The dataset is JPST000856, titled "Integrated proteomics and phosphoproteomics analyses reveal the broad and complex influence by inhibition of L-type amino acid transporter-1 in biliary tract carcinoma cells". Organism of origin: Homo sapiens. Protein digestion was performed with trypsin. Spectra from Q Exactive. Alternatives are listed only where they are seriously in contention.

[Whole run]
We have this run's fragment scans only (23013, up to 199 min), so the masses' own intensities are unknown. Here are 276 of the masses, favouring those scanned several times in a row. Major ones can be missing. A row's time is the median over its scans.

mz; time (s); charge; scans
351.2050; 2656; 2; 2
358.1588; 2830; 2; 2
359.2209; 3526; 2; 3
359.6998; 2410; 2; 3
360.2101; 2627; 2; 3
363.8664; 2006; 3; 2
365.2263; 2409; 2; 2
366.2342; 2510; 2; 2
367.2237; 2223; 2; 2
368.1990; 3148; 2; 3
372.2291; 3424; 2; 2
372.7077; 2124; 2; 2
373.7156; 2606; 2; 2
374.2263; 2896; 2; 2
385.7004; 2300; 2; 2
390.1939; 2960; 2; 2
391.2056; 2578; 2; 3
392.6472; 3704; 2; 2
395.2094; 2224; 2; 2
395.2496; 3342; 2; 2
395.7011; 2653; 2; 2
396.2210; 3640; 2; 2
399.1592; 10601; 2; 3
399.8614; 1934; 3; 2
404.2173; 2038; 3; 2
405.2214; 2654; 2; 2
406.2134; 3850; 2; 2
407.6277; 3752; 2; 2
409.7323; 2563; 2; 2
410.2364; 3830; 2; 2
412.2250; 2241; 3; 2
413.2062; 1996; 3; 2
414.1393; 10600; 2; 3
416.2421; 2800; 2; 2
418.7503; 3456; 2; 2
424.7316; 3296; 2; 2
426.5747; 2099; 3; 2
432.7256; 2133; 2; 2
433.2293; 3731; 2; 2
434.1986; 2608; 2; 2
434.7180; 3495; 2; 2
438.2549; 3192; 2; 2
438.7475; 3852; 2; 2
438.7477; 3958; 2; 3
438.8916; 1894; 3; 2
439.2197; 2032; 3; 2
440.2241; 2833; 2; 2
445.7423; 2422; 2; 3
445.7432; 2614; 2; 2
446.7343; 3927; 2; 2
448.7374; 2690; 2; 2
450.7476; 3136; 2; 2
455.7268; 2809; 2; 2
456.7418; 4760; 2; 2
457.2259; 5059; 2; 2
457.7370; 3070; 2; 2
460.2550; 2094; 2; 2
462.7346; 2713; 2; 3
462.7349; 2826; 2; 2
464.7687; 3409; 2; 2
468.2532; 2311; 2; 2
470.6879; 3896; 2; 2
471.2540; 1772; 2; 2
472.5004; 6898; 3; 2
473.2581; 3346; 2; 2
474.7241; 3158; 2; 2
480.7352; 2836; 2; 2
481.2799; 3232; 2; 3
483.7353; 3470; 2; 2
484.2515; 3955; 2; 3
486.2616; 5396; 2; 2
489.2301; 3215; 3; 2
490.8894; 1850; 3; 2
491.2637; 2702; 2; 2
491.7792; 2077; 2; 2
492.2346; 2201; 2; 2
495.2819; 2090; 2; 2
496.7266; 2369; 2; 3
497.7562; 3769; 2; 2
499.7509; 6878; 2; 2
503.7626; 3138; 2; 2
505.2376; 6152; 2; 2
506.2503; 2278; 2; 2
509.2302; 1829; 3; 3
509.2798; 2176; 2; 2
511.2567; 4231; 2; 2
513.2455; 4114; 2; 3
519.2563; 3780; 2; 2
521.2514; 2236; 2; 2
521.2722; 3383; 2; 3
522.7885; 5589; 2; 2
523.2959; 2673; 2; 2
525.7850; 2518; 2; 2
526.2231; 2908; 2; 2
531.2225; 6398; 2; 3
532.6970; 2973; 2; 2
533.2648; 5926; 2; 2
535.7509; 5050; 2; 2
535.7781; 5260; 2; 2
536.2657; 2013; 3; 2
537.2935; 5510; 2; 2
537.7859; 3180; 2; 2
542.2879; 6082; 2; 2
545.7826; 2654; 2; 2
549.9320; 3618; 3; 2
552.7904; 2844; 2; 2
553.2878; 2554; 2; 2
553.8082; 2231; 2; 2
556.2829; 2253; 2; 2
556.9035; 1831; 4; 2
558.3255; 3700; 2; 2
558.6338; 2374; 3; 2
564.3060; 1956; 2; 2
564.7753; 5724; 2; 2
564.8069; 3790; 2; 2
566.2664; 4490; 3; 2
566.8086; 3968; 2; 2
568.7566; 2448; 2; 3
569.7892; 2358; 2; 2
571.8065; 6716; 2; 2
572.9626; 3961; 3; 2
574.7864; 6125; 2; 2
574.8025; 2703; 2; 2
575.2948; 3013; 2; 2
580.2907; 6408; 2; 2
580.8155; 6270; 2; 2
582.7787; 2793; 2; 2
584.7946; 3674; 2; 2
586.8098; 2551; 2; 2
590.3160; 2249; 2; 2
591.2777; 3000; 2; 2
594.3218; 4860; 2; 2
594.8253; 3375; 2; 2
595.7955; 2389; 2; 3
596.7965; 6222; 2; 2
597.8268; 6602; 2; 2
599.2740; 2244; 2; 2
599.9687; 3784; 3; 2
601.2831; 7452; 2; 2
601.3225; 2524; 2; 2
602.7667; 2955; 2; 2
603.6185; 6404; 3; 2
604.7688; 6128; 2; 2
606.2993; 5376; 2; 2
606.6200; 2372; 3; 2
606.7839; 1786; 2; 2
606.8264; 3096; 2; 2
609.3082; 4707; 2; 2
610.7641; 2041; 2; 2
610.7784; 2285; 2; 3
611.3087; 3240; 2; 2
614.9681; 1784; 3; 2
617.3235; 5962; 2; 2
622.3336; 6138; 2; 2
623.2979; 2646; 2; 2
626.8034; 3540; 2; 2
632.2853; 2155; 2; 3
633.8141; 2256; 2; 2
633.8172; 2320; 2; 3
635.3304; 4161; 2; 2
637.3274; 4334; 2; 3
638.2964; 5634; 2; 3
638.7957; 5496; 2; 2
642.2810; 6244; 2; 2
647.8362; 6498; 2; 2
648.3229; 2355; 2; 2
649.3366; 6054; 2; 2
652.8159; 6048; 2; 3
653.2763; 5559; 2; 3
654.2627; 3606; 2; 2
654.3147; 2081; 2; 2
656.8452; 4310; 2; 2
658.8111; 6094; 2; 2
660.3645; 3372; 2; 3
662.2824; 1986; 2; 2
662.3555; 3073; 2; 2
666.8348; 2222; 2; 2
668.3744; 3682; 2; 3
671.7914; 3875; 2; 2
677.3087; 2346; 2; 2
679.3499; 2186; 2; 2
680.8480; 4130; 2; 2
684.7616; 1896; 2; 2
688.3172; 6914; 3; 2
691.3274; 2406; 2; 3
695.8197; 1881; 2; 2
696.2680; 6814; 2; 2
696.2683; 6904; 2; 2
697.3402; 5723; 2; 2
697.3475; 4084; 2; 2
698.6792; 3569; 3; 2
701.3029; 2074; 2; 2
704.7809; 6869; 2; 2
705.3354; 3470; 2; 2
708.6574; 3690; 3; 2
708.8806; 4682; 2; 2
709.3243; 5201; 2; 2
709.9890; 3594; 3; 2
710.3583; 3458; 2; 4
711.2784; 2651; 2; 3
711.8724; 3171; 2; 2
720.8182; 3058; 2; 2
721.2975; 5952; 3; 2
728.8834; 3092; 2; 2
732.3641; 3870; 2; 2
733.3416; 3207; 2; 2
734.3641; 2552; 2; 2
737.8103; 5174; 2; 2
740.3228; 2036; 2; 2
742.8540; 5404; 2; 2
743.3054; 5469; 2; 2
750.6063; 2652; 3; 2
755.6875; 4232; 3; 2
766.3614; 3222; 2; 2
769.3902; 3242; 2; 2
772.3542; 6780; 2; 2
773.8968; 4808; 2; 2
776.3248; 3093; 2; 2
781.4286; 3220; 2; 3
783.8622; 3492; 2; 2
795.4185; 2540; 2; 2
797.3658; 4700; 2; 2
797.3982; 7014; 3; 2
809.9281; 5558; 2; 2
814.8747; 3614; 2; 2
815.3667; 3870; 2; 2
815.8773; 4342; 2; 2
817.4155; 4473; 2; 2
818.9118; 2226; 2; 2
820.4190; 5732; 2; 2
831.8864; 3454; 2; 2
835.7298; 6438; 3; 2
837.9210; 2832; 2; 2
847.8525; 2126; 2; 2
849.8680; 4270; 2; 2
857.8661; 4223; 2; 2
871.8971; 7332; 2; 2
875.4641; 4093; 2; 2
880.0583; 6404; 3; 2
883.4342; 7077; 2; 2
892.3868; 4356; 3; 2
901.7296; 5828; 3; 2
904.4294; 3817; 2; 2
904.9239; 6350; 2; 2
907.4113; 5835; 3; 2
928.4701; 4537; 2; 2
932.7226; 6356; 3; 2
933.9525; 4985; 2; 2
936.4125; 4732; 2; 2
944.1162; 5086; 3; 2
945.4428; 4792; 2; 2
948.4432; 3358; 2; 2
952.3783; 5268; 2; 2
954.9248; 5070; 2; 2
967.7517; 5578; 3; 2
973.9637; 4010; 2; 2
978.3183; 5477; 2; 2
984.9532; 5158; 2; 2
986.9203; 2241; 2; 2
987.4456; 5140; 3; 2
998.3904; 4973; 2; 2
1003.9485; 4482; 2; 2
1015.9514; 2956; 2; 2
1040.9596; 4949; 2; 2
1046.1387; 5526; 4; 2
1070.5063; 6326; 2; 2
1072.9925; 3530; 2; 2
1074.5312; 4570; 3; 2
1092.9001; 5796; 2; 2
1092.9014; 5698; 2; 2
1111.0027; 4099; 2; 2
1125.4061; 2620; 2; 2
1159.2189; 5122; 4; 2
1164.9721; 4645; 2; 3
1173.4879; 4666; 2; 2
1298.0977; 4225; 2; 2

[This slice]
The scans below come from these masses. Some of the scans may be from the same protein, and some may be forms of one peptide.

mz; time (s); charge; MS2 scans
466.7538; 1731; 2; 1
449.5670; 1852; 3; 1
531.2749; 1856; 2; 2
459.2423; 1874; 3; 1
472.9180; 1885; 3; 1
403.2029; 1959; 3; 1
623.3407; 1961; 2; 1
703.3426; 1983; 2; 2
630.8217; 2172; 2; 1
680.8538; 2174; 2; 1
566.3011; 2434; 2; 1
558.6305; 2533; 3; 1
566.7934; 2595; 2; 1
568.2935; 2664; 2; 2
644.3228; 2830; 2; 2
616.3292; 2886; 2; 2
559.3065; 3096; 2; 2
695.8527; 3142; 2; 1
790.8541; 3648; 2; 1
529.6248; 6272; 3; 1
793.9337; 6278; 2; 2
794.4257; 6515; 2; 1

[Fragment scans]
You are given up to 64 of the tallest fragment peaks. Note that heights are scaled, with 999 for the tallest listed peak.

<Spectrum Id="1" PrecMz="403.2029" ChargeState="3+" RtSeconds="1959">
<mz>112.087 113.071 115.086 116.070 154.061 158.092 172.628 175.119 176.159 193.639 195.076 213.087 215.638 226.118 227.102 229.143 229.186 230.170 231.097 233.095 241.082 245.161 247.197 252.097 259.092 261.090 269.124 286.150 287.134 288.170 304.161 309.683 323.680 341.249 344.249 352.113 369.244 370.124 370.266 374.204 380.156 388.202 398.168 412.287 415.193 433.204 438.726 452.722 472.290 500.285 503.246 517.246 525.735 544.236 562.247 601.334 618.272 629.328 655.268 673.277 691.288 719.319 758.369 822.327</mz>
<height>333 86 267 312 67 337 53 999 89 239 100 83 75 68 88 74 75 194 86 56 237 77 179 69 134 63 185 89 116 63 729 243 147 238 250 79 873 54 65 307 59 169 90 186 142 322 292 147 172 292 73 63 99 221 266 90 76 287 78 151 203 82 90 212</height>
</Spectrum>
Fragment matches:
175.12	y1 +R
304.16	y2 +E
433.20	y3 +E
562.25	y4 +E
691.29	y5 +E
822.33	y6 +M
193.64	b1 2+ +(+229.16)-R
323.68	b3 2+ +ME
388.20	b4 2+ +E
452.72	b5 2+ +E
517.25	b6 2+ +E
158.09	y1-NH3
286.15	y2-H2O
287.13	y2-NH3
415.19	y3-H2O
544.24	y4-H2O
673.28	y5-H2O
500.29	b2-NH3
629.33	b3-NH3
758.37	b4-NH3
231.10	int. EE-CO
233.10	int. ME-CO
241.08	int. EE-H2O
259.09	int. EE
261.09	int. ME
112.09	R-NH3 immonium
230.17	cleaved tag
Peptide candidates:
1) (+229.16)-RMEEEER: confident
Protein: Plectin (PLEC, Q15149)

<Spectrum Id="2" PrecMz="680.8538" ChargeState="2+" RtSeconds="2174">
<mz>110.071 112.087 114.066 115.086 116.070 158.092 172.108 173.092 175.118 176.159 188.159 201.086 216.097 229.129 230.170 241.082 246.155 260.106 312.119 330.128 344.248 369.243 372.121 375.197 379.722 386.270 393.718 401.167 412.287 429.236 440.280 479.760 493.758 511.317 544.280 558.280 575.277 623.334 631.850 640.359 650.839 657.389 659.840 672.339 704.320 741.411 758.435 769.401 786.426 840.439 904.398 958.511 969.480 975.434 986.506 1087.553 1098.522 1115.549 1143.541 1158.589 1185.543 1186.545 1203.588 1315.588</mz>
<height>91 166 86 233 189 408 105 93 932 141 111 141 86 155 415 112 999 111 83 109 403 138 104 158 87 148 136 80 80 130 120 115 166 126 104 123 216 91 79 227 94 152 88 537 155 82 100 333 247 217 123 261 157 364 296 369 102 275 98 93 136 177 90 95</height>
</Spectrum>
Fragment matches:
175.12	y1 +R
246.16	y2 +A
375.20	y3 +E
575.28	y5 +AE
704.32	y6 +E
904.40	y8 +AE
975.43	y9 +A
386.27	b1 +(+229.16)-R
657.39	b4 +AAE
786.43	b5 +E
393.72	b5 2+
429.24	b6 2+ +A
986.51	b7 +E
493.76	b7 2+
1115.55	b8 +E
558.28	b8 2+
158.09	y1-NH3
229.13	y2-NH3
440.28	b2-NH3
511.32	b3-NH3
640.36	b4-NH3
769.40	b5-NH3
840.44	b6-NH3
969.48	b7-NH3
1098.52	b8-NH3
758.44	a5
958.51	a7
1087.55	a8
672.34	precursor-NH3 2+
173.09	int. AE-CO
201.09	int. AE
312.12	int. AEE-H2O
330.13	int. AEE
401.17	int. AAEE
112.09	R-NH3 immonium
230.17	cleaved tag
Peptide candidates:
1) (+229.16)-RAAEEAEEAR: confident
Protein: Plectin (PLEC, Q15149)

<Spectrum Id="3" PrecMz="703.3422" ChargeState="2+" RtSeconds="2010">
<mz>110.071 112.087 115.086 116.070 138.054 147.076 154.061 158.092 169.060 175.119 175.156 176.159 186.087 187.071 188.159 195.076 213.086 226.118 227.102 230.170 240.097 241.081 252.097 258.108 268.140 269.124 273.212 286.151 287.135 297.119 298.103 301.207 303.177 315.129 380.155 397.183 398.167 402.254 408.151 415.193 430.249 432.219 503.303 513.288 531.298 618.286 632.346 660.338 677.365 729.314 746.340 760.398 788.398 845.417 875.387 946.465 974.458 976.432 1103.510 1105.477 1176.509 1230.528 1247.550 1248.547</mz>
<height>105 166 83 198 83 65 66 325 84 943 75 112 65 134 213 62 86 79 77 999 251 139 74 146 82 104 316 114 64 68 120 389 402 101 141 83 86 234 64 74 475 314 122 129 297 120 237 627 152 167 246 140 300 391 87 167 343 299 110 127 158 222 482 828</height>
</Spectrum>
Fragment matches:
175.12	y1 +R
303.18	y2 +Q
432.22	y3 +Q(+0.98)
618.29	y5 +GE
746.34	y6 +Q
875.39	y7 +E
976.43	y8 +T
1105.48	y9 +E
301.21	b1 +(+229.16)-A
430.25	b2 +E
531.30	b3 +T
660.34	b4 +E
788.40	b5 +Q
845.42	b6 +G
974.46	b7 +E
1103.51	b8 +Q(+0.98)
158.09	y1-NH3
286.15	y2-NH3
415.19	y3-NH3
729.31	y6-NH3
513.29	b3-H2O
273.21	a1
402.25	a2
503.30	a3
632.35	a4
760.40	a5
946.47	a7
169.06	int. GE-H2O
186.09	int. QG
187.07	int. GE
240.10	int. EQ-H2O
258.11	int. EQ
297.12	int. EQG-H2O
315.13	int. EQG
112.09	R-NH3 immonium
230.17	cleaved tag
Peptide candidates:
1) (+229.16)-AETEQGEQ(+0.98)QR: fairly confident
Protein: Plectin (PLEC, Q15149)

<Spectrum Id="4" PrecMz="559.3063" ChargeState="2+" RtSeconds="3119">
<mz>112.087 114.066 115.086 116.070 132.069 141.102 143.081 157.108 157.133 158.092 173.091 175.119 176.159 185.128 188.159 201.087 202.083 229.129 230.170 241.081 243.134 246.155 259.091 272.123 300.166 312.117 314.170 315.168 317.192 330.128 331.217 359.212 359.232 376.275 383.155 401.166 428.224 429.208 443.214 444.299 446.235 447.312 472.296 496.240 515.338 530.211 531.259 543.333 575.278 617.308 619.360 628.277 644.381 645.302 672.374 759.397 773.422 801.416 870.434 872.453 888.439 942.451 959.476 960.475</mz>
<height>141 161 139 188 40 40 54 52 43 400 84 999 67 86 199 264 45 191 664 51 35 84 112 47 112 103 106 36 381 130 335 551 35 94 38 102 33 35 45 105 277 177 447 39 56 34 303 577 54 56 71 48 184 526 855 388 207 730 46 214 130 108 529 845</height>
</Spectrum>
Fragment matches:
175.12	y1 +R
246.16	y2 +A
317.19	y3 +A
446.24	y4 +E
575.28	y5 +E
759.40	y7 +LA
359.21	b1 +(+229.16)-E
472.30	b2 +L
543.33	b3 +A
672.37	b4 +E
801.42	b5 +E
872.45	b6 +A
157.11	y1-H2O
158.09	y1-NH3
229.13	y2-NH3
300.17	y3-NH3
428.22	y4-H2O
429.21	y4-NH3
331.22	a1
444.30	a2
515.34	a3
644.38	a4
773.42	a5
115.09	int. AA-CO
143.08	int. AA
157.13	int. LA-CO
173.09	int. AE-CO
185.13	int. LA
201.09	int. AE
241.08	int. EE-H2O
259.09	int. EE
272.12	int. EAA
312.12	int. AEE-H2O
314.17	int. LAE
330.13	int. AEE
401.17	int. AEEA
443.21	int. LAEE
112.09	R-NH3 immonium
230.17	cleaved tag
Peptide candidates:
1) (+229.16)-ELAEEAAR: confident
Protein: Plectin (PLEC, Q15149)

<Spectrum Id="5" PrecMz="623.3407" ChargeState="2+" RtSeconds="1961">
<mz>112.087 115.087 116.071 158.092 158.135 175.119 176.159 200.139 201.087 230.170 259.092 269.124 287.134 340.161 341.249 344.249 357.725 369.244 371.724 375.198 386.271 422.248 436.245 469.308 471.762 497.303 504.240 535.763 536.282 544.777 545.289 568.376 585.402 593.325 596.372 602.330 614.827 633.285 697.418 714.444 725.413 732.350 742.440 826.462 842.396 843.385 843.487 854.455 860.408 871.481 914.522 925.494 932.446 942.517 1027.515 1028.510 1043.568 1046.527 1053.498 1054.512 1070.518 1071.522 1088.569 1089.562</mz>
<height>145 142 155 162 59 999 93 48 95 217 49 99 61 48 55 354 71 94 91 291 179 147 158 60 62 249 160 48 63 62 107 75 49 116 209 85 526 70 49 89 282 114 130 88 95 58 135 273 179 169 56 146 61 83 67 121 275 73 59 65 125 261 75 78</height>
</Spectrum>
Fragment matches:
175.12	y1 +R
375.20	y3 +AE
504.24	y4 +E
633.29	y5 +E
732.35	y6 +V
860.41	y7 +Q
386.27	b1 +(+229.16)-R
742.44	b4 +QVE
371.72	b4 2+
871.48	b5 +E
436.25	b5 2+
942.52	b6 +A
471.76	b6 2+
536.28	b7 2+ +E
158.09	y1-NH3
287.13	y2-NH3
842.40	y7-H2O
843.39	y7-NH3
497.30	b2-NH3
596.37	b3-NH3
725.41	b4-NH3
854.46	b5-NH3
925.49	b6-NH3
585.40	a3
714.44	a4
843.49	a5
914.52	a6
614.83	precursor-NH3 2+
201.09	int. EA
259.09	int. EE
112.09	R-NH3 immonium
230.17	cleaved tag
Peptide candidates:
1) (+229.16)-RQVEEAER: confident
Protein: Plectin (PLEC, Q15149)

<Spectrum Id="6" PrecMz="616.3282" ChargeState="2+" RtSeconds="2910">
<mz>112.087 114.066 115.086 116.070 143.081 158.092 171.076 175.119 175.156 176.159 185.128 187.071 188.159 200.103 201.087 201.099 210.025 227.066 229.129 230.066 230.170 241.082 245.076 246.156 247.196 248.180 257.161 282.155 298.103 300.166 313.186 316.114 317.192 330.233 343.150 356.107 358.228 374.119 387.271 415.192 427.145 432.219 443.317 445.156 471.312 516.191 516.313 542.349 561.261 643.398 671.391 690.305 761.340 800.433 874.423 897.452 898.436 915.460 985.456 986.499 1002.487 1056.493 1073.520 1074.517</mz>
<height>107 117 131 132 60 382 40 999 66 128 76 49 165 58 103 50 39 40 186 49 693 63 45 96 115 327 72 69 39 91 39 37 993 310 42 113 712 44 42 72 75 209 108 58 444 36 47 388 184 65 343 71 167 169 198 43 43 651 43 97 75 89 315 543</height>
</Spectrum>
Fragment matches:
175.12	y1 +R
246.16	y2 +A
317.19	y3 +A
432.22	y4 +D
561.26	y5 +E
690.31	y6 +E
761.34	y7 +A
874.42	y8 +L
358.23	b1 +(+229.16)-Q
471.31	b2 +L
542.35	b3 +A
671.39	b4 +E
800.43	b5 +E
915.46	b6 +D
986.50	b7 +A
158.09	y1-NH3
229.13	y2-NH3
300.17	y3-NH3
415.19	y4-NH3
897.45	b6-H2O
898.44	b6-NH3
330.23	a1
443.32	a2
643.40	a4
115.09	int. AA-CO
143.08	int. AA
185.13	int. LA
187.07	int. DA
201.09	int. AE
227.07	int. ED-H2O
245.08	int. ED
298.10	int. EDA-H2O
316.11	int. EDA
356.11	int. EED-H2O
374.12	int. EED
445.16	int. AEED
112.09	R-NH3 immonium
230.17	cleaved tag
Peptide candidates:
1) (+229.16)-QLAEEDAAR: confident
Protein: Plectin (PLEC, Q15149)

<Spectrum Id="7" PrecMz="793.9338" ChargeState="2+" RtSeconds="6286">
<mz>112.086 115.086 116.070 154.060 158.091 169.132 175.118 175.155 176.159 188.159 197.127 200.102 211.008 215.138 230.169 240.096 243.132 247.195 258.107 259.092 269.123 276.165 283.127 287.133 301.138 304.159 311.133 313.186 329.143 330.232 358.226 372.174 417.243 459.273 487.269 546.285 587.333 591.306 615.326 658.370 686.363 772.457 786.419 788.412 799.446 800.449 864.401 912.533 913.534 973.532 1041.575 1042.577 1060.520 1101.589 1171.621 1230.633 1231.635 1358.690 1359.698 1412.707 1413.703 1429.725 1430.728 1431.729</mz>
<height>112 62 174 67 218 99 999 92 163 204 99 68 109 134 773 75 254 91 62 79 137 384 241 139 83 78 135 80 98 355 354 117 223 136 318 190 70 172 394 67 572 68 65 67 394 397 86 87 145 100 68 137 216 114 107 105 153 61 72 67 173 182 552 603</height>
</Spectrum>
Fragment matches:
175.12	y1 +R
304.16	y2 +E
417.24	y3 +I
546.29	y4 +E
788.41	y6 +LE
358.23	b1 +(+229.16)-Q
487.27	b2 +E
615.33	b3 +Q
686.36	b4 +A
799.45	b5 +L
912.53	b6 +L
1041.58	b7 +E
158.09	y1-NH3
287.13	y2-NH3
330.23	a1
459.27	a2
587.33	a3
658.37	a4
311.13	int. EQA-H2O
313.19	int. QAL
329.14	int. EQA
372.17	int. LEE
112.09	R-NH3 immonium
230.17	cleaved tag
800.45	b5 13C
Peptide candidates:
1) (+229.16)-QEQALLEEIER: confident
Protein: Plectin (PLEC, Q15149)

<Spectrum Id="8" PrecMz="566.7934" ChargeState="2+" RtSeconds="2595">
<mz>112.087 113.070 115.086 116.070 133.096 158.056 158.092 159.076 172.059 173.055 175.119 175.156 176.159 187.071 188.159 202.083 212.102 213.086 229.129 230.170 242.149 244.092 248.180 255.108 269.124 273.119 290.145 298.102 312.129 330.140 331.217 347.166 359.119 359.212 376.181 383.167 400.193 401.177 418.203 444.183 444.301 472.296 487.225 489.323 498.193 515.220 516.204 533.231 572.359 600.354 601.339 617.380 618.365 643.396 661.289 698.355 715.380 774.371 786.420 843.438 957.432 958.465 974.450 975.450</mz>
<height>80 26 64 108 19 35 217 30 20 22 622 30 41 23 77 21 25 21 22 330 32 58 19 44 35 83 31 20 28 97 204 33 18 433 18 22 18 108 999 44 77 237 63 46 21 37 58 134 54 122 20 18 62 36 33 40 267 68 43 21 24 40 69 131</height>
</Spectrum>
Fragment matches:
175.12	y1 +R
290.15	y2 +D
347.17	y3 +G
418.20	y4 +A
533.23	y5 +N(+0.98)
661.29	y6 +Q
774.37	y7 +L
359.21	b1 +(+229.16)-E
472.30	b2 +L
600.35	b3 +Q
715.38	b4 +N(+0.98)
786.42	b5 +A
843.44	b6 +G
958.47	b7 +D
158.09	y1-NH3
273.12	y2-NH3
330.14	y3-NH3
400.19	y4-H2O
401.18	y4-NH3
515.22	y5-H2O
516.20	y5-NH3
698.36	b4-NH3
331.22	a1
444.30	a2
572.36	a3
159.08	int. N(+0.98)A-CO
173.06	int. GD
187.07	int. N(+0.98)A
242.15	int. LQ
244.09	int. QN(+0.98)
359.12	int. N(+0.98)AGD
112.09	R-NH3 immonium
230.17	cleaved tag
Peptide candidates:
1) (+229.16)-ELQN(+0.98)AGDR: confident
Protein: Plectin (PLEC, Q15149)

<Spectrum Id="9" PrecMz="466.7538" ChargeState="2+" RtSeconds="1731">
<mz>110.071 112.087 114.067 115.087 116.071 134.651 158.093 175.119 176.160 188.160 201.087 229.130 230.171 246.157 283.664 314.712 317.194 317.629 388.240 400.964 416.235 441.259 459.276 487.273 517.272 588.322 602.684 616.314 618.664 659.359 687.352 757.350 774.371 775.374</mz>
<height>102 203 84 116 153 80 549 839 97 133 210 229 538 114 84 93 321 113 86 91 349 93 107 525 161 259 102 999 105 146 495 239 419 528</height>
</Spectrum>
Fragment matches:
175.12	y1 +R
246.16	y2 +A
317.19	y3 +A
517.27	y5 +AE
416.24	b2 +(+229.16)-GE
487.27	b3 +A
616.31	b4 +E
687.35	b5 +A
158.09	y1-NH3
229.13	y2-NH3
388.24	a2
459.28	a3
588.32	a4
659.36	a5
201.09	int. EA
112.09	R-NH3 immonium
230.17	cleaved tag
Peptide candidates:
1) (+229.16)-GEAEAAR: leaning
Protein: Plectin (PLEC, Q15149), if the peptide is right

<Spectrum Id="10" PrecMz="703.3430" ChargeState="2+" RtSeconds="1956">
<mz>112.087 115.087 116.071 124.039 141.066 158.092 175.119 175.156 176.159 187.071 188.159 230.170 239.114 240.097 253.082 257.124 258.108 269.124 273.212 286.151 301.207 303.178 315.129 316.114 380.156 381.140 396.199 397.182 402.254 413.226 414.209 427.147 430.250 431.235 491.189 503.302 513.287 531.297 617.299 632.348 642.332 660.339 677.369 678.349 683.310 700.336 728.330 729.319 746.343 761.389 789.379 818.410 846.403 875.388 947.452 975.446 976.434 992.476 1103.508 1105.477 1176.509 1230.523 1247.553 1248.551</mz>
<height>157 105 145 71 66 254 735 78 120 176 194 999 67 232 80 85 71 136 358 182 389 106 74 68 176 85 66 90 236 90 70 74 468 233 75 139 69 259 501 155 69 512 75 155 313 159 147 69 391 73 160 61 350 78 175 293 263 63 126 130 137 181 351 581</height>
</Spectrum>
Same precursor as scan 3. A modification may sit on another residue here, which would move the fragments between the two sites. Recurring here: that scan's b4, b8, y1, y2, y6, y7, y8 and y9.
Fragment matches:
175.12	y1 +R
303.18	y2 +Q
431.24	y3 +Q
617.30	y5 +GE
746.34	y6 +Q(+0.98)
875.39	y7 +E
976.43	y8 +T
1105.48	y9 +E
301.21	b1 +(+229.16)-A
430.25	b2 +E
531.30	b3 +T
660.34	b4 +E
789.38	b5 +Q(+0.98)
846.40	b6 +G
975.45	b7 +E
1103.51	b8 +Q
158.09	y1-NH3
286.15	y2-NH3
413.23	y3-H2O
414.21	y3-NH3
728.33	y6-H2O
729.32	y6-NH3
513.29	b3-H2O
642.33	b4-H2O
273.21	a1
402.25	a2
503.30	a3
632.35	a4
761.39	a5
818.41	a6
947.45	a7
187.07	int. Q(+0.98)G
240.10	int. EQ-H2O
257.12	int. QQ
258.11	int. EQ
315.13	int. GEQ
316.11	int. EQ(+0.98)G
112.09	R-NH3 immonium
230.17	cleaved tag
Peptide candidates:
1) (+229.16)-AETEQ(+0.98)GEQQR: confident
Protein: Plectin (PLEC, Q15149)

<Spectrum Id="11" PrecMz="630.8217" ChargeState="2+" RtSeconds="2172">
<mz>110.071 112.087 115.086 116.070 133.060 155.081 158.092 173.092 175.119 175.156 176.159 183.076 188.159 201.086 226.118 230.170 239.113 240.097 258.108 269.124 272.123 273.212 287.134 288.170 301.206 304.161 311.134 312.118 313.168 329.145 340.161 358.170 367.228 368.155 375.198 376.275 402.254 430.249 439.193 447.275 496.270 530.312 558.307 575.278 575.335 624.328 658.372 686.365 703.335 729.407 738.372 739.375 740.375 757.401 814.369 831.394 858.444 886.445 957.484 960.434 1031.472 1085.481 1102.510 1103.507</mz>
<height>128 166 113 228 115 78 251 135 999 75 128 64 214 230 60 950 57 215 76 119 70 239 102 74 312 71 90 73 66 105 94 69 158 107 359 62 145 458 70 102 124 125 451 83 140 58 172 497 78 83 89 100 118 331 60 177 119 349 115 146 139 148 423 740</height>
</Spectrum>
Fragment matches:
175.12	y1 +R
304.16	y2 +E
375.20	y3 +A
575.28	y5 +AE
703.34	y6 +Q
831.39	y7 +Q
960.43	y8 +Q(+0.98)
301.21	b1 +(+229.16)-A
430.25	b2 +Q(+0.98)
558.31	b3 +Q
686.37	b4 +Q
757.40	b5 +A
886.45	b6 +E
957.48	b7 +A
158.09	y1-NH3
287.13	y2-NH3
358.17	y3-NH3
814.37	y7-NH3
740.38	b5-NH3
273.21	a1
402.25	a2
530.31	a3
658.37	a4
729.41	a5
858.44	a6
173.09	int. AE-CO
183.08	int. AE-H2O
201.09	int. AE
258.11	int. Q(+0.98)Q
272.12	int. AEA
311.13	int. QAE-H2O
329.15	int. QAE
112.09	R-NH3 immonium
230.17	cleaved tag
Peptide candidates:
1) (+229.16)-AQ(+0.98)QQAEAER: confident
Protein: Plectin (PLEC, Q15149)

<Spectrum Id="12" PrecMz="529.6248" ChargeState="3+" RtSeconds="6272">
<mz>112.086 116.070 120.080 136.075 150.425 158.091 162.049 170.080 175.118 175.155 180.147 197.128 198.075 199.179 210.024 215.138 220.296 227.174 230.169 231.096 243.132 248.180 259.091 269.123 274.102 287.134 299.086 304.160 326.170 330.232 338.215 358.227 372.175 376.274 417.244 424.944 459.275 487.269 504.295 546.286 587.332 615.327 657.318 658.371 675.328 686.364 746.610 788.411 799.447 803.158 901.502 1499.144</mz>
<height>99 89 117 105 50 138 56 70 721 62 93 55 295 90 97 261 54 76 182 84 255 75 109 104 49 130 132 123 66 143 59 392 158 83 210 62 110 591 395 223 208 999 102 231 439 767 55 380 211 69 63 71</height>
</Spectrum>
Same neutral mass as scan 7, in a different charge state and at about the same time. The peaks in common include that scan's b3, b4, b5, y1, y2, y3, y4 and y6.
Fragment matches:
175.12	y1 +R
304.16	y2 +E
417.24	y3 +I
546.29	y4 +E
675.33	y5 +E
788.41	y6 +L
901.50	y7 +L
358.23	b1 +(+229.16)-Q
487.27	b2 +E
615.33	b3 +Q
686.36	b4 +A
799.45	b5 +L
158.09	y1-NH3
287.13	y2-NH3
657.32	y5-H2O
330.23	a1
459.28	a2
587.33	a3
658.37	a4
199.18	int. LL-CO
215.14	int. LE-CO
227.17	int. LL
231.10	int. EE-CO
243.13	int. LE
259.09	int. EE
372.18	int. LEE
112.09	R-NH3 immonium
230.17	cleaved tag
Peptide candidates:
1) (+229.16)-QEQALLEEIER: confident
Protein: Plectin (PLEC, Q15149)

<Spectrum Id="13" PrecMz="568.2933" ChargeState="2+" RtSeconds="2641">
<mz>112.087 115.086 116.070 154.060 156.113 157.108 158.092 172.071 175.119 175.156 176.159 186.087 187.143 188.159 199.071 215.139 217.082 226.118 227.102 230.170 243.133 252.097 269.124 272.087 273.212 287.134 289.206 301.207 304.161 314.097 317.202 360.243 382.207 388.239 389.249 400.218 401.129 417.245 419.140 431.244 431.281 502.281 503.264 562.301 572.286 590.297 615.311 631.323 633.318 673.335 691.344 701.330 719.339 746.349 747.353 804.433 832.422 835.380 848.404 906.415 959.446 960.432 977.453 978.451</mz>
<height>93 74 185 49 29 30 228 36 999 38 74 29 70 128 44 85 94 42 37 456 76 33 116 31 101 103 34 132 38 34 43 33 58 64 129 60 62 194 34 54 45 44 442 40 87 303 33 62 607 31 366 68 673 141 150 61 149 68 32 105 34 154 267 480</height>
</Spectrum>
Fragment matches:
175.12	y1 +R
304.16	y2 +E
417.25	y3 +L
633.32	y5 +SE
835.38	y7 +SD
301.21	b1 +(+229.16)-A
388.24	b2 +S
503.26	b3 +D
590.30	b4 +S
719.34	b5 +E
832.42	b6 +L
157.11	y1-H2O
158.09	y1-NH3
287.13	y2-NH3
400.22	y3-NH3
615.31	y5-H2O
572.29	b4-H2O
701.33	b5-H2O
273.21	a1
360.24	a2
562.30	a4
691.34	a5
199.07	int. SE-H2O
215.14	int. EL-CO
217.08	int. SE
243.13	int. EL
419.14	int. SDSE
112.09	R-NH3 immonium
230.17	cleaved tag
Peptide candidates:
1) (+229.16)-ASDSELER: confident
Protein: Plectin (PLEC, Q15149)

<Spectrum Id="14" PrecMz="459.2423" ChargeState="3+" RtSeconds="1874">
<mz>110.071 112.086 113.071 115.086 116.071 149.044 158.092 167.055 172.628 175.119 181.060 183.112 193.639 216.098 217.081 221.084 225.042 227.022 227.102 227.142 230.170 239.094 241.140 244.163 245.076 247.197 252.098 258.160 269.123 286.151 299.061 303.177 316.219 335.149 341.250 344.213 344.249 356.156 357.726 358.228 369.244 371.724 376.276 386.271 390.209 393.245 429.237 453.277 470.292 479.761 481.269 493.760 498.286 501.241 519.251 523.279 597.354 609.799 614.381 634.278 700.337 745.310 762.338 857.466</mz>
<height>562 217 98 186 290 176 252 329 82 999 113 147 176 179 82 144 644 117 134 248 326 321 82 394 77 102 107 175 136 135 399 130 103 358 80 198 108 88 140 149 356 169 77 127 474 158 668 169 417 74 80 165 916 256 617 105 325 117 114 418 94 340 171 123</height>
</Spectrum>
Fragment matches:
175.12	y1 +R
303.18	y2 +Q
390.21	y3 +S
519.25	y4 +E
634.28	y5 +D
762.34	y6 +Q
386.27	b1 +(+229.16)-R
193.64	b1 2+
258.16	b2 2+ +Q(+0.98)
614.38	b3 +V
371.72	b4 2+ +Q
857.47	b5 +D
429.24	b5 2+
493.76	b6 2+ +E
158.09	y1-NH3
286.15	y2-NH3
501.24	y4-H2O
745.31	y6-NH3
498.29	b2-NH3
597.35	b3-NH3
216.10	int. SQ
217.08	int. ES
245.08	int. DE
112.09	R-NH3 immonium
230.17	cleaved tag
Peptide candidates:
1) (+229.16)-RQ(+0.98)VQDESQR: confident
Protein: Plectin (PLEC, Q15149)

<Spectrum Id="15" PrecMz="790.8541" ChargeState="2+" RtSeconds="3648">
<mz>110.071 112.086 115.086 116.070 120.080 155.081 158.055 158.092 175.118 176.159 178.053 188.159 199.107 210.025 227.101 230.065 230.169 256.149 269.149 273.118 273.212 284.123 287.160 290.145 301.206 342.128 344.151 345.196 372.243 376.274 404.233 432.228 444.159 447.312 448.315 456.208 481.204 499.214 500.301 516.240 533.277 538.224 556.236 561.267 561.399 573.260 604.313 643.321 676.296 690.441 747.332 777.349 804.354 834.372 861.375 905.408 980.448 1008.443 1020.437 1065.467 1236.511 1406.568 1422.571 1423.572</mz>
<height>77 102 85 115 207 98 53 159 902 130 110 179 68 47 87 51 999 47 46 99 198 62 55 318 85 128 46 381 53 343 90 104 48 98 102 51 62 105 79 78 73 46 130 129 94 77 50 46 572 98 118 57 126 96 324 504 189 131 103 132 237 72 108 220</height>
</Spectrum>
Fragment matches:
175.12	y1 +R
290.15	y2 +D
516.24	y4 +PE
573.26	y5 +G
777.35	y7 +GF
834.37	y8 +G
905.41	y9 +A
1020.44	y10 +D
1236.51	y12 +SQ(+0.98)
345.20	b1 +(+229.16)-D
432.23	b2 +S
561.27	b3 +Q(+0.98)
676.30	b4 +D
747.33	b5 +A
804.35	b6 +G
861.38	b7 +G
1008.44	b8 +F
1065.47	b9 +G
158.09	y1-NH3
273.12	y2-NH3
499.21	y4-NH3
556.24	y5-NH3
404.23	a2
533.28	a3
980.45	a8
155.08	int. GP
199.11	int. PE-CO
227.10	int. PE
284.12	int. GPE
342.13	int. PED
112.09	R-NH3 immonium
120.08	F immonium
230.17	cleaved tag
Peptide candidates:
1) (+229.16)-DSQ(+0.98)DAGGFGPEDR: confident
Protein: Plectin (PLEC, Q15149)

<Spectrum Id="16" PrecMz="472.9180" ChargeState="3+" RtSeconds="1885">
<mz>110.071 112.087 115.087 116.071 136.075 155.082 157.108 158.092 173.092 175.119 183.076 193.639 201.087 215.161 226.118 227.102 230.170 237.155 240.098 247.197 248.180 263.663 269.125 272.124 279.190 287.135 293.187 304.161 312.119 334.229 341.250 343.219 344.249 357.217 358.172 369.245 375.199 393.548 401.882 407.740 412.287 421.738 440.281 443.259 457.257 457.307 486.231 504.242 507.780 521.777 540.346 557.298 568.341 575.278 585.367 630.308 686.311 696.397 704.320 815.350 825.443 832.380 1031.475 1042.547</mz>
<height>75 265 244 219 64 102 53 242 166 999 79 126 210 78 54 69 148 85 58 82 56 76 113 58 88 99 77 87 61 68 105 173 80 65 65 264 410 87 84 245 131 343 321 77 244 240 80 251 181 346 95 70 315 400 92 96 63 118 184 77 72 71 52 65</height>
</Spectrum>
Against scan 11, this peptide measures about 156.10 Da heavier. Shared peaks include that scan's y1, y2, y3 and y5. Moved by the same mass: that scan's b1 to 457.31 (b2 here), b6 to 1042.55 (b7 here).
Fragment matches:
175.12	y1 +R
304.16	y2 +E
375.20	y3 +A
504.24	y4 +E
575.28	y5 +A
704.32	y6 +Q(+0.98)
832.38	y7 +Q
1031.48	y9 +AQ
193.64	b1 2+ +(+229.16)-R
457.31	b2 +A
585.37	b3 +Q
293.19	b3 2+
357.22	b4 2+ +Q
421.74	b5 2+ +Q(+0.98)
457.26	b6 2+ +A
1042.55	b7 +E
521.78	b7 2+
557.30	b8 2+ +A
157.11	y1-H2O
158.09	y1-NH3
287.14	y2-NH3
358.17	y3-NH3
486.23	y4-H2O
686.31	y6-H2O
815.35	y7-NH3
440.28	b2-NH3
568.34	b3-NH3
696.40	b4-NH3
825.44	b5-NH3
173.09	int. Q(+0.98)A-CO
201.09	int. Q(+0.98)A
272.12	int. AEA
112.09	R-NH3 immonium
230.17	cleaved tag
Peptide candidates:
1) (+229.16)-RAQQQ(+0.98)AEAER: confident
Protein: Plectin (PLEC, Q15149)

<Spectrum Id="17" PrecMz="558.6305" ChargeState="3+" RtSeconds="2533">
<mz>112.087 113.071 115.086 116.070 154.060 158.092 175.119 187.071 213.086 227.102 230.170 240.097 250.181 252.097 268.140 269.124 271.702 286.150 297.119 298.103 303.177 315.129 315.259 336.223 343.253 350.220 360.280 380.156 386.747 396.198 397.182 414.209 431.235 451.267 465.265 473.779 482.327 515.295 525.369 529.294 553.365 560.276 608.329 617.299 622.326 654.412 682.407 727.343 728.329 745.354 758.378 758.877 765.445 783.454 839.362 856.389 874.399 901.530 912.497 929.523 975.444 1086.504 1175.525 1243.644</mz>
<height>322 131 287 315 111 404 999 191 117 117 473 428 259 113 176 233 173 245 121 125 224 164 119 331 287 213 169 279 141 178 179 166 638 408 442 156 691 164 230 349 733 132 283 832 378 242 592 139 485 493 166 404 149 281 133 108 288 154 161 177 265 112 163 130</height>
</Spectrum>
Against scan 10, the neutral mass is about 268.20 Da heavier. Shared peaks include scan 10's y1, y2, y3 and y5. Shifted by that mass: scan 10's b7 to 1243.64 (b9 here).
Fragment matches:
175.12	y1 +R
303.18	y2 +Q
431.24	y3 +Q
560.28	y4 +E
617.30	y5 +G
745.35	y6 +Q
874.40	y7 +E
975.44	y8 +T
1175.53	y10 +AE
343.25	b1 +(+229.16)-L
250.18	b2 2+ +R
350.22	b4 2+ +AE
929.52	b6 +TE
465.27	b6 2+
529.29	b7 2+ +Q
1243.64	b9 +GE
622.33	b9 2+
158.09	y1-NH3
286.15	y2-NH3
414.21	y3-NH3
727.34	y6-H2O
728.33	y6-NH3
856.39	y7-H2O
482.33	b2-NH3
553.37	b3-NH3
682.41	b4-NH3
783.45	b5-NH3
912.50	b6-NH3
315.26	a1
901.53	a6
187.07	int. GE
297.12	int. EQG-H2O
315.13	int. EQG
112.09	R-NH3 immonium
230.17	cleaved tag
Peptide candidates:
1) (+229.16)-LRAETEQGEQQR: confident
Protein: Plectin (PLEC, Q15149)

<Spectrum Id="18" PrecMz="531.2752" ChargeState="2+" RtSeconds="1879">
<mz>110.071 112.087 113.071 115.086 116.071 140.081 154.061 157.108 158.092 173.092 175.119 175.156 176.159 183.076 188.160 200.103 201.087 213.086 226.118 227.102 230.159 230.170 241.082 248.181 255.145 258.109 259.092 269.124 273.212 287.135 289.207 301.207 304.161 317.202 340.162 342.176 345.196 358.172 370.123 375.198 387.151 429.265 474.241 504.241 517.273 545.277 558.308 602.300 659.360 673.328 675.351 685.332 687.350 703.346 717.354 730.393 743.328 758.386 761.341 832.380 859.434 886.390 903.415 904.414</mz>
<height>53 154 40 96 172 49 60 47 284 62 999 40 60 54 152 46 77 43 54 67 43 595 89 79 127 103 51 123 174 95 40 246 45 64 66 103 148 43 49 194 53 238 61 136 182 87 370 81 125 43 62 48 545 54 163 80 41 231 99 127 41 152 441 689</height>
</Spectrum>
Fragment matches:
175.12	y1 +R
304.16	y2 +E
375.20	y3 +A
504.24	y4 +E
761.34	y6 +QE
301.21	b1 +(+229.16)-A
429.27	b2 +Q
558.31	b3 +E
687.35	b4 +E
758.39	b5 +A
157.11	y1-H2O
158.09	y1-NH3
287.14	y2-NH3
358.17	y3-NH3
743.33	y6-H2O
273.21	a1
659.36	a4
730.39	a5
173.09	int. EA-CO
183.08	int. EA-H2O
201.09	int. EA
241.08	int. EE-H2O
258.11	int. QE
259.09	int. EE
387.15	int. QEE
112.09	R-NH3 immonium
230.17	cleaved tag
Peptide candidates:
1) (+229.16)-AQEEAER: confident
Protein: Plectin (PLEC, Q15149) (or a close relative)

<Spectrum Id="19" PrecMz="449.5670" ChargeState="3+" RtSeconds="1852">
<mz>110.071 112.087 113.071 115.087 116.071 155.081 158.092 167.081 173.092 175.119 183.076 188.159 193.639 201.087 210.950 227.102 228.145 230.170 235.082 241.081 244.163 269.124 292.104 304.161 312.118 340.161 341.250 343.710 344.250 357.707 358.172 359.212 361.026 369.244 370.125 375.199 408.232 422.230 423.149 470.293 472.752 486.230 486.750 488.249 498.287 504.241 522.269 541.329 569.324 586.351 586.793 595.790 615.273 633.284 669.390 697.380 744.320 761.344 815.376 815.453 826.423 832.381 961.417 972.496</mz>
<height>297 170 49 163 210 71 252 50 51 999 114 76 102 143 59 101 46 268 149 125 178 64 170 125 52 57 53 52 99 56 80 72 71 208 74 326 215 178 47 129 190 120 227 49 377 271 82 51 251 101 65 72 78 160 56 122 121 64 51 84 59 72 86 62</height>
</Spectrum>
Against scan 18, the neutral mass is about 285.14 Da heavier. Recurring here: that scan's y1, y2, y3, y4 and y6. Moved by the same mass: scan 18's b1 to 586.35 (b3 here), b4 to 972.50 (b6 here).
Fragment matches:
175.12	y1 +R
304.16	y2 +E
375.20	y3 +A
504.24	y4 +E
633.28	y5 +E
761.34	y6 +Q
832.38	y7 +A
961.42	y8 +Q(+0.98)
193.64	b1 2+ +(+229.16)-R
586.35	b3 +Q(+0.98)A
357.71	b4 2+ +Q
422.23	b5 2+ +E
972.50	b6 +E
486.75	b6 2+
522.27	b7 2+ +A
586.79	b8 2+ +E
158.09	y1-NH3
358.17	y3-NH3
486.23	y4-H2O
615.27	y5-H2O
744.32	y6-NH3
498.29	b2-NH3
569.32	b3-NH3
697.38	b4-NH3
826.42	b5-NH3
173.09	int. Q(+0.98)A-CO
201.09	int. Q(+0.98)A
112.09	R-NH3 immonium
230.17	cleaved tag
Peptide candidates:
1) (+229.16)-RQ(+0.98)AQEEAER: confident
Protein: Plectin (PLEC, Q15149)

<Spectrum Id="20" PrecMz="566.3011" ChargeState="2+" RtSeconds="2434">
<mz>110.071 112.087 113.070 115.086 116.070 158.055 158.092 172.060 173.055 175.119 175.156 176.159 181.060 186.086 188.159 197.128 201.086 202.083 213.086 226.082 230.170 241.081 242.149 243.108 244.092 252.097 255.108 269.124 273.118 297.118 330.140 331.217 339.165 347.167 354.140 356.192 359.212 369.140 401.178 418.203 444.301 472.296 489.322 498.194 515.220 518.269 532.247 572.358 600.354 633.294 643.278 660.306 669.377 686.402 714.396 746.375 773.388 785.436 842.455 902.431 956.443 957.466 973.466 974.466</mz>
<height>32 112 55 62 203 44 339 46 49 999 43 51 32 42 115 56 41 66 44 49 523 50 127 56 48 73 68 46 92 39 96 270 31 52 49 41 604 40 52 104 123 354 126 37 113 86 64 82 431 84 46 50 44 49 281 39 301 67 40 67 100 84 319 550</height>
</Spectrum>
Relative to scan 8, the neutral mass is about 0.98 Da lighter. Shared peaks include scan 8's b1, b2, b3, y1, y3 and y4. Shifted by that mass: that scan's b4 to 714.40, b5 to 785.44, b6 to 842.46, y5 to 532.25, y6 to 660.31.
Fragment matches:
175.12	y1 +R
347.17	y3 +GD
418.20	y4 +A
532.25	y5 +N
660.31	y6 +Q
773.39	y7 +L
359.21	b1 +(+229.16)-E
472.30	b2 +L
600.35	b3 +Q
714.40	b4 +N
785.44	b5 +A
842.46	b6 +G
158.09	y1-NH3
273.12	y2-NH3
330.14	y3-NH3
401.18	y4-NH3
515.22	y5-NH3
643.28	y6-NH3
331.22	a1
444.30	a2
572.36	a3
686.40	a4
173.06	int. GD
186.09	int. NA
242.15	int. LQ
243.11	int. QN
244.09	int. AGD
356.19	int. LQN
112.09	R-NH3 immonium
230.17	cleaved tag
Peptide candidates:
1) (+229.16)-ELQNAGDR: confident
Protein: Plectin (PLEC, Q15149)

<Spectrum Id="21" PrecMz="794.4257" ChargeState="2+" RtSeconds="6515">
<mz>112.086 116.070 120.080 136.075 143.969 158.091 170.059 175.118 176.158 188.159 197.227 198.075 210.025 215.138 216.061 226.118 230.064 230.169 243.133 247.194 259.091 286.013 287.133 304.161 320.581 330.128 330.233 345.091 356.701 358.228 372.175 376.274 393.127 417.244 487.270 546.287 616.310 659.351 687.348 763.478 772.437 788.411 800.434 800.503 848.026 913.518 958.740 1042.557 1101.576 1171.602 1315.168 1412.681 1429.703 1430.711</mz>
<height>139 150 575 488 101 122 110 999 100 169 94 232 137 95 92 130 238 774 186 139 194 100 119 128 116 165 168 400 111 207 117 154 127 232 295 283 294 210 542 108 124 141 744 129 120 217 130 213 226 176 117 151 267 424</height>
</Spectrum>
Against scan 7, the neutral mass is about 0.98 Da heavier. Recurring here: scan 7's b1, b2, y1, y2, y3, y4 and y6. Moved by the same mass: scan 7's b3 to 616.31, b4 to 687.35, b5 to 800.43, b6 to 913.52, b7 to 1042.56.
Fragment matches:
175.12	y1 +R
304.16	y2 +E
417.24	y3 +I
546.29	y4 +E
788.41	y6 +LE
1101.58	y9 +Q(+0.98)AL
358.23	b1 +(+229.16)-Q
487.27	b2 +E
616.31	b3 +Q(+0.98)
687.35	b4 +A
800.43	b5 +L
913.52	b6 +L
1042.56	b7 +E
1171.60	b8 +E
158.09	y1-NH3
287.13	y2-NH3
330.23	a1
659.35	a4
772.44	a5
215.14	int. LE-CO
243.13	int. LE
259.09	int. EQ(+0.98)
330.13	int. EQ(+0.98)A
372.18	int. LEE
112.09	R-NH3 immonium
230.17	cleaved tag
Peptide candidates:
1) (+229.16)-QEQ(+0.98)ALLEEIER: confident
Protein: Plectin (PLEC, Q15149)

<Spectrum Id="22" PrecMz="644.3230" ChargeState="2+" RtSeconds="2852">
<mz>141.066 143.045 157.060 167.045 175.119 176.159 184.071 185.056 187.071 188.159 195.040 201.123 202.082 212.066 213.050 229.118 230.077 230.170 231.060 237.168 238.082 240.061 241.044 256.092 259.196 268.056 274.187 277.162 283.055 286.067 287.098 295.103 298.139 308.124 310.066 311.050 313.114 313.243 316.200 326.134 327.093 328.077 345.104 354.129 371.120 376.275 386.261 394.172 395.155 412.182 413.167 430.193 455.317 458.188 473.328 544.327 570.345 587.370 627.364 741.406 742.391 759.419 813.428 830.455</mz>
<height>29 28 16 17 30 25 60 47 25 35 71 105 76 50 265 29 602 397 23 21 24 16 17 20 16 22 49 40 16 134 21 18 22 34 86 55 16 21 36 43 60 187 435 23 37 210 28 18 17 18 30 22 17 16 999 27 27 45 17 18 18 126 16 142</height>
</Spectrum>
Fragment matches:
376.28	y1 +K(+229.16)
473.33	y2 +P
587.37	y3 +N
759.42	y5 +DG
830.46	y6 +A
230.08	b2 +ND
345.10	b3 +D
458.19	b4 +I
455.32	y2-H2O
570.35	y3-NH3
627.36	y4-NH3
741.41	y5-H2O
742.39	y5-NH3
813.43	y6-NH3
212.07	b2-H2O
213.05	b2-NH3
327.09	b3-H2O
328.08	b3-NH3
202.08	a2
430.19	a4
187.07	int. AD
201.12	int. DI-CO
229.12	int. DI
231.06	int. DD
287.10	int. DGN
230.17	cleaved tag
Peptide candidates:
1) NDDIADGNPK(+229.16): confident
Protein: Plectin (PLEC, Q15149)

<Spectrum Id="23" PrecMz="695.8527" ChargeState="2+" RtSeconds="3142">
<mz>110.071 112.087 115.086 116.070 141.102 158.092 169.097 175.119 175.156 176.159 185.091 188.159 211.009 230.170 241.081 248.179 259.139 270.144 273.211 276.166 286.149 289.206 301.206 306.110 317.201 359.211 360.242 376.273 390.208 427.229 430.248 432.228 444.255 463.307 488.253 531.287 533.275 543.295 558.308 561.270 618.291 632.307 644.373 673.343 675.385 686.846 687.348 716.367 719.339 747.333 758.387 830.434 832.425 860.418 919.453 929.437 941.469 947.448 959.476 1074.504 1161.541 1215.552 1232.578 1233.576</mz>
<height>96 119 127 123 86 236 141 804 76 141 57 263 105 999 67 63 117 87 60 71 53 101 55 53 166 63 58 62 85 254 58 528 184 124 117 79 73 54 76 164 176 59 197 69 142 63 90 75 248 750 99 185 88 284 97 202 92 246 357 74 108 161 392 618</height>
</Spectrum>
Fragment matches:
175.12	y1 +R
276.17	y2 +T
444.26	y4 +PA
531.29	y5 +S
644.37	y6 +L
830.43	y8 +GQ(+0.98)
959.48	y9 +E
1074.50	y10 +D
317.20	b1 +(+229.16)-S
432.23	b2 +D
561.27	b3 +E
618.29	b4 +G
747.33	b5 +Q(+0.98)
860.42	b6 +L
947.45	b7 +S
158.09	y1-NH3
259.14	y2-NH3
427.23	y4-NH3
941.47	y9-H2O
929.44	b7-H2O
289.21	a1
533.28	a3
719.34	a5
832.43	a6
919.45	a7
686.85	precursor-H2O 2+
141.10	int. PA-CO
169.10	int. PA
185.09	int. SP
270.14	int. PAT
112.09	R-NH3 immonium
230.17	cleaved tag
687.35	precursor-H2O 2+ 13C
Peptide candidates:
1) (+229.16)-SDEGQ(+0.98)LSPATR: confident
Protein: Plectin (PLEC, Q15149)

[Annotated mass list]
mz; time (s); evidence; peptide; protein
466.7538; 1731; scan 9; (+229.16)-GEAEAAR (uncertain); PLEC, if the peptide is right
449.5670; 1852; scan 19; (+229.16)-RQ(+0.98)AQEEAER; PLEC
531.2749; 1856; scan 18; (+229.16)-AQEEAER; PLEC (or a close relative)
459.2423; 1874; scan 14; (+229.16)-RQ(+0.98)VQDESQR; PLEC
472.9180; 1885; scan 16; (+229.16)-RAQQQ(+0.98)AEAER; PLEC
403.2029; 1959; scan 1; (+229.16)-RMEEEER; PLEC
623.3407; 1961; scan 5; (+229.16)-RQVEEAER; PLEC
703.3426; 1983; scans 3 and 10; (+229.16)-AETEQ(+0.98)GEQQR; PLEC
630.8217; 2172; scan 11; (+229.16)-AQ(+0.98)QQAEAER; PLEC
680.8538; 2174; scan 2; (+229.16)-RAAEEAEEAR; PLEC
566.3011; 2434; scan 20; (+229.16)-ELQNAGDR; PLEC
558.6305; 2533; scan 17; (+229.16)-LRAETEQGEQQR; PLEC
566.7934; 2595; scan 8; (+229.16)-ELQN(+0.98)AGDR; PLEC
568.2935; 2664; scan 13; (+229.16)-ASDSELER; PLEC
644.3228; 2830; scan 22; NDDIADGNPK(+229.16); PLEC
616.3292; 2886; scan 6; (+229.16)-QLAEEDAAR; PLEC
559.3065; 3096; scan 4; (+229.16)-ELAEEAAR; PLEC
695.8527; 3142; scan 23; (+229.16)-SDEGQ(+0.98)LSPATR; PLEC
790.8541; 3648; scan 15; (+229.16)-DSQ(+0.98)DAGGFGPEDR; PLEC
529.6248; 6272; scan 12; (+229.16)-QEQALLEEIER; PLEC
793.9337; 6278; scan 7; (+229.16)-QEQALLEEIER; PLEC
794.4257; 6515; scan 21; (+229.16)-QEQ(+0.98)ALLEEIER; PLEC

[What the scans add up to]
- Scans 1, 2, 3, 4, 5, 6, 7, 8, 10, 11, 12, 13, 14, 15, 16, 17, 18, 19, 20, 21, 22 and 23: 18 peptides of Plectin (PLEC, Q15149). These scans cover residues 259-268, 714-724, 811-818, 1076-1088, 1387-1397, 1480-1486, 1627-1635, 1638-1646, 1750-1759, 1855-1866, 1935-1942, 1955-1963, 2038-2045, 2225-2234 and 2246-2253 of its 4684 residues. 1 of the peptides could also come from a close relative. Scan 9 may belong here too.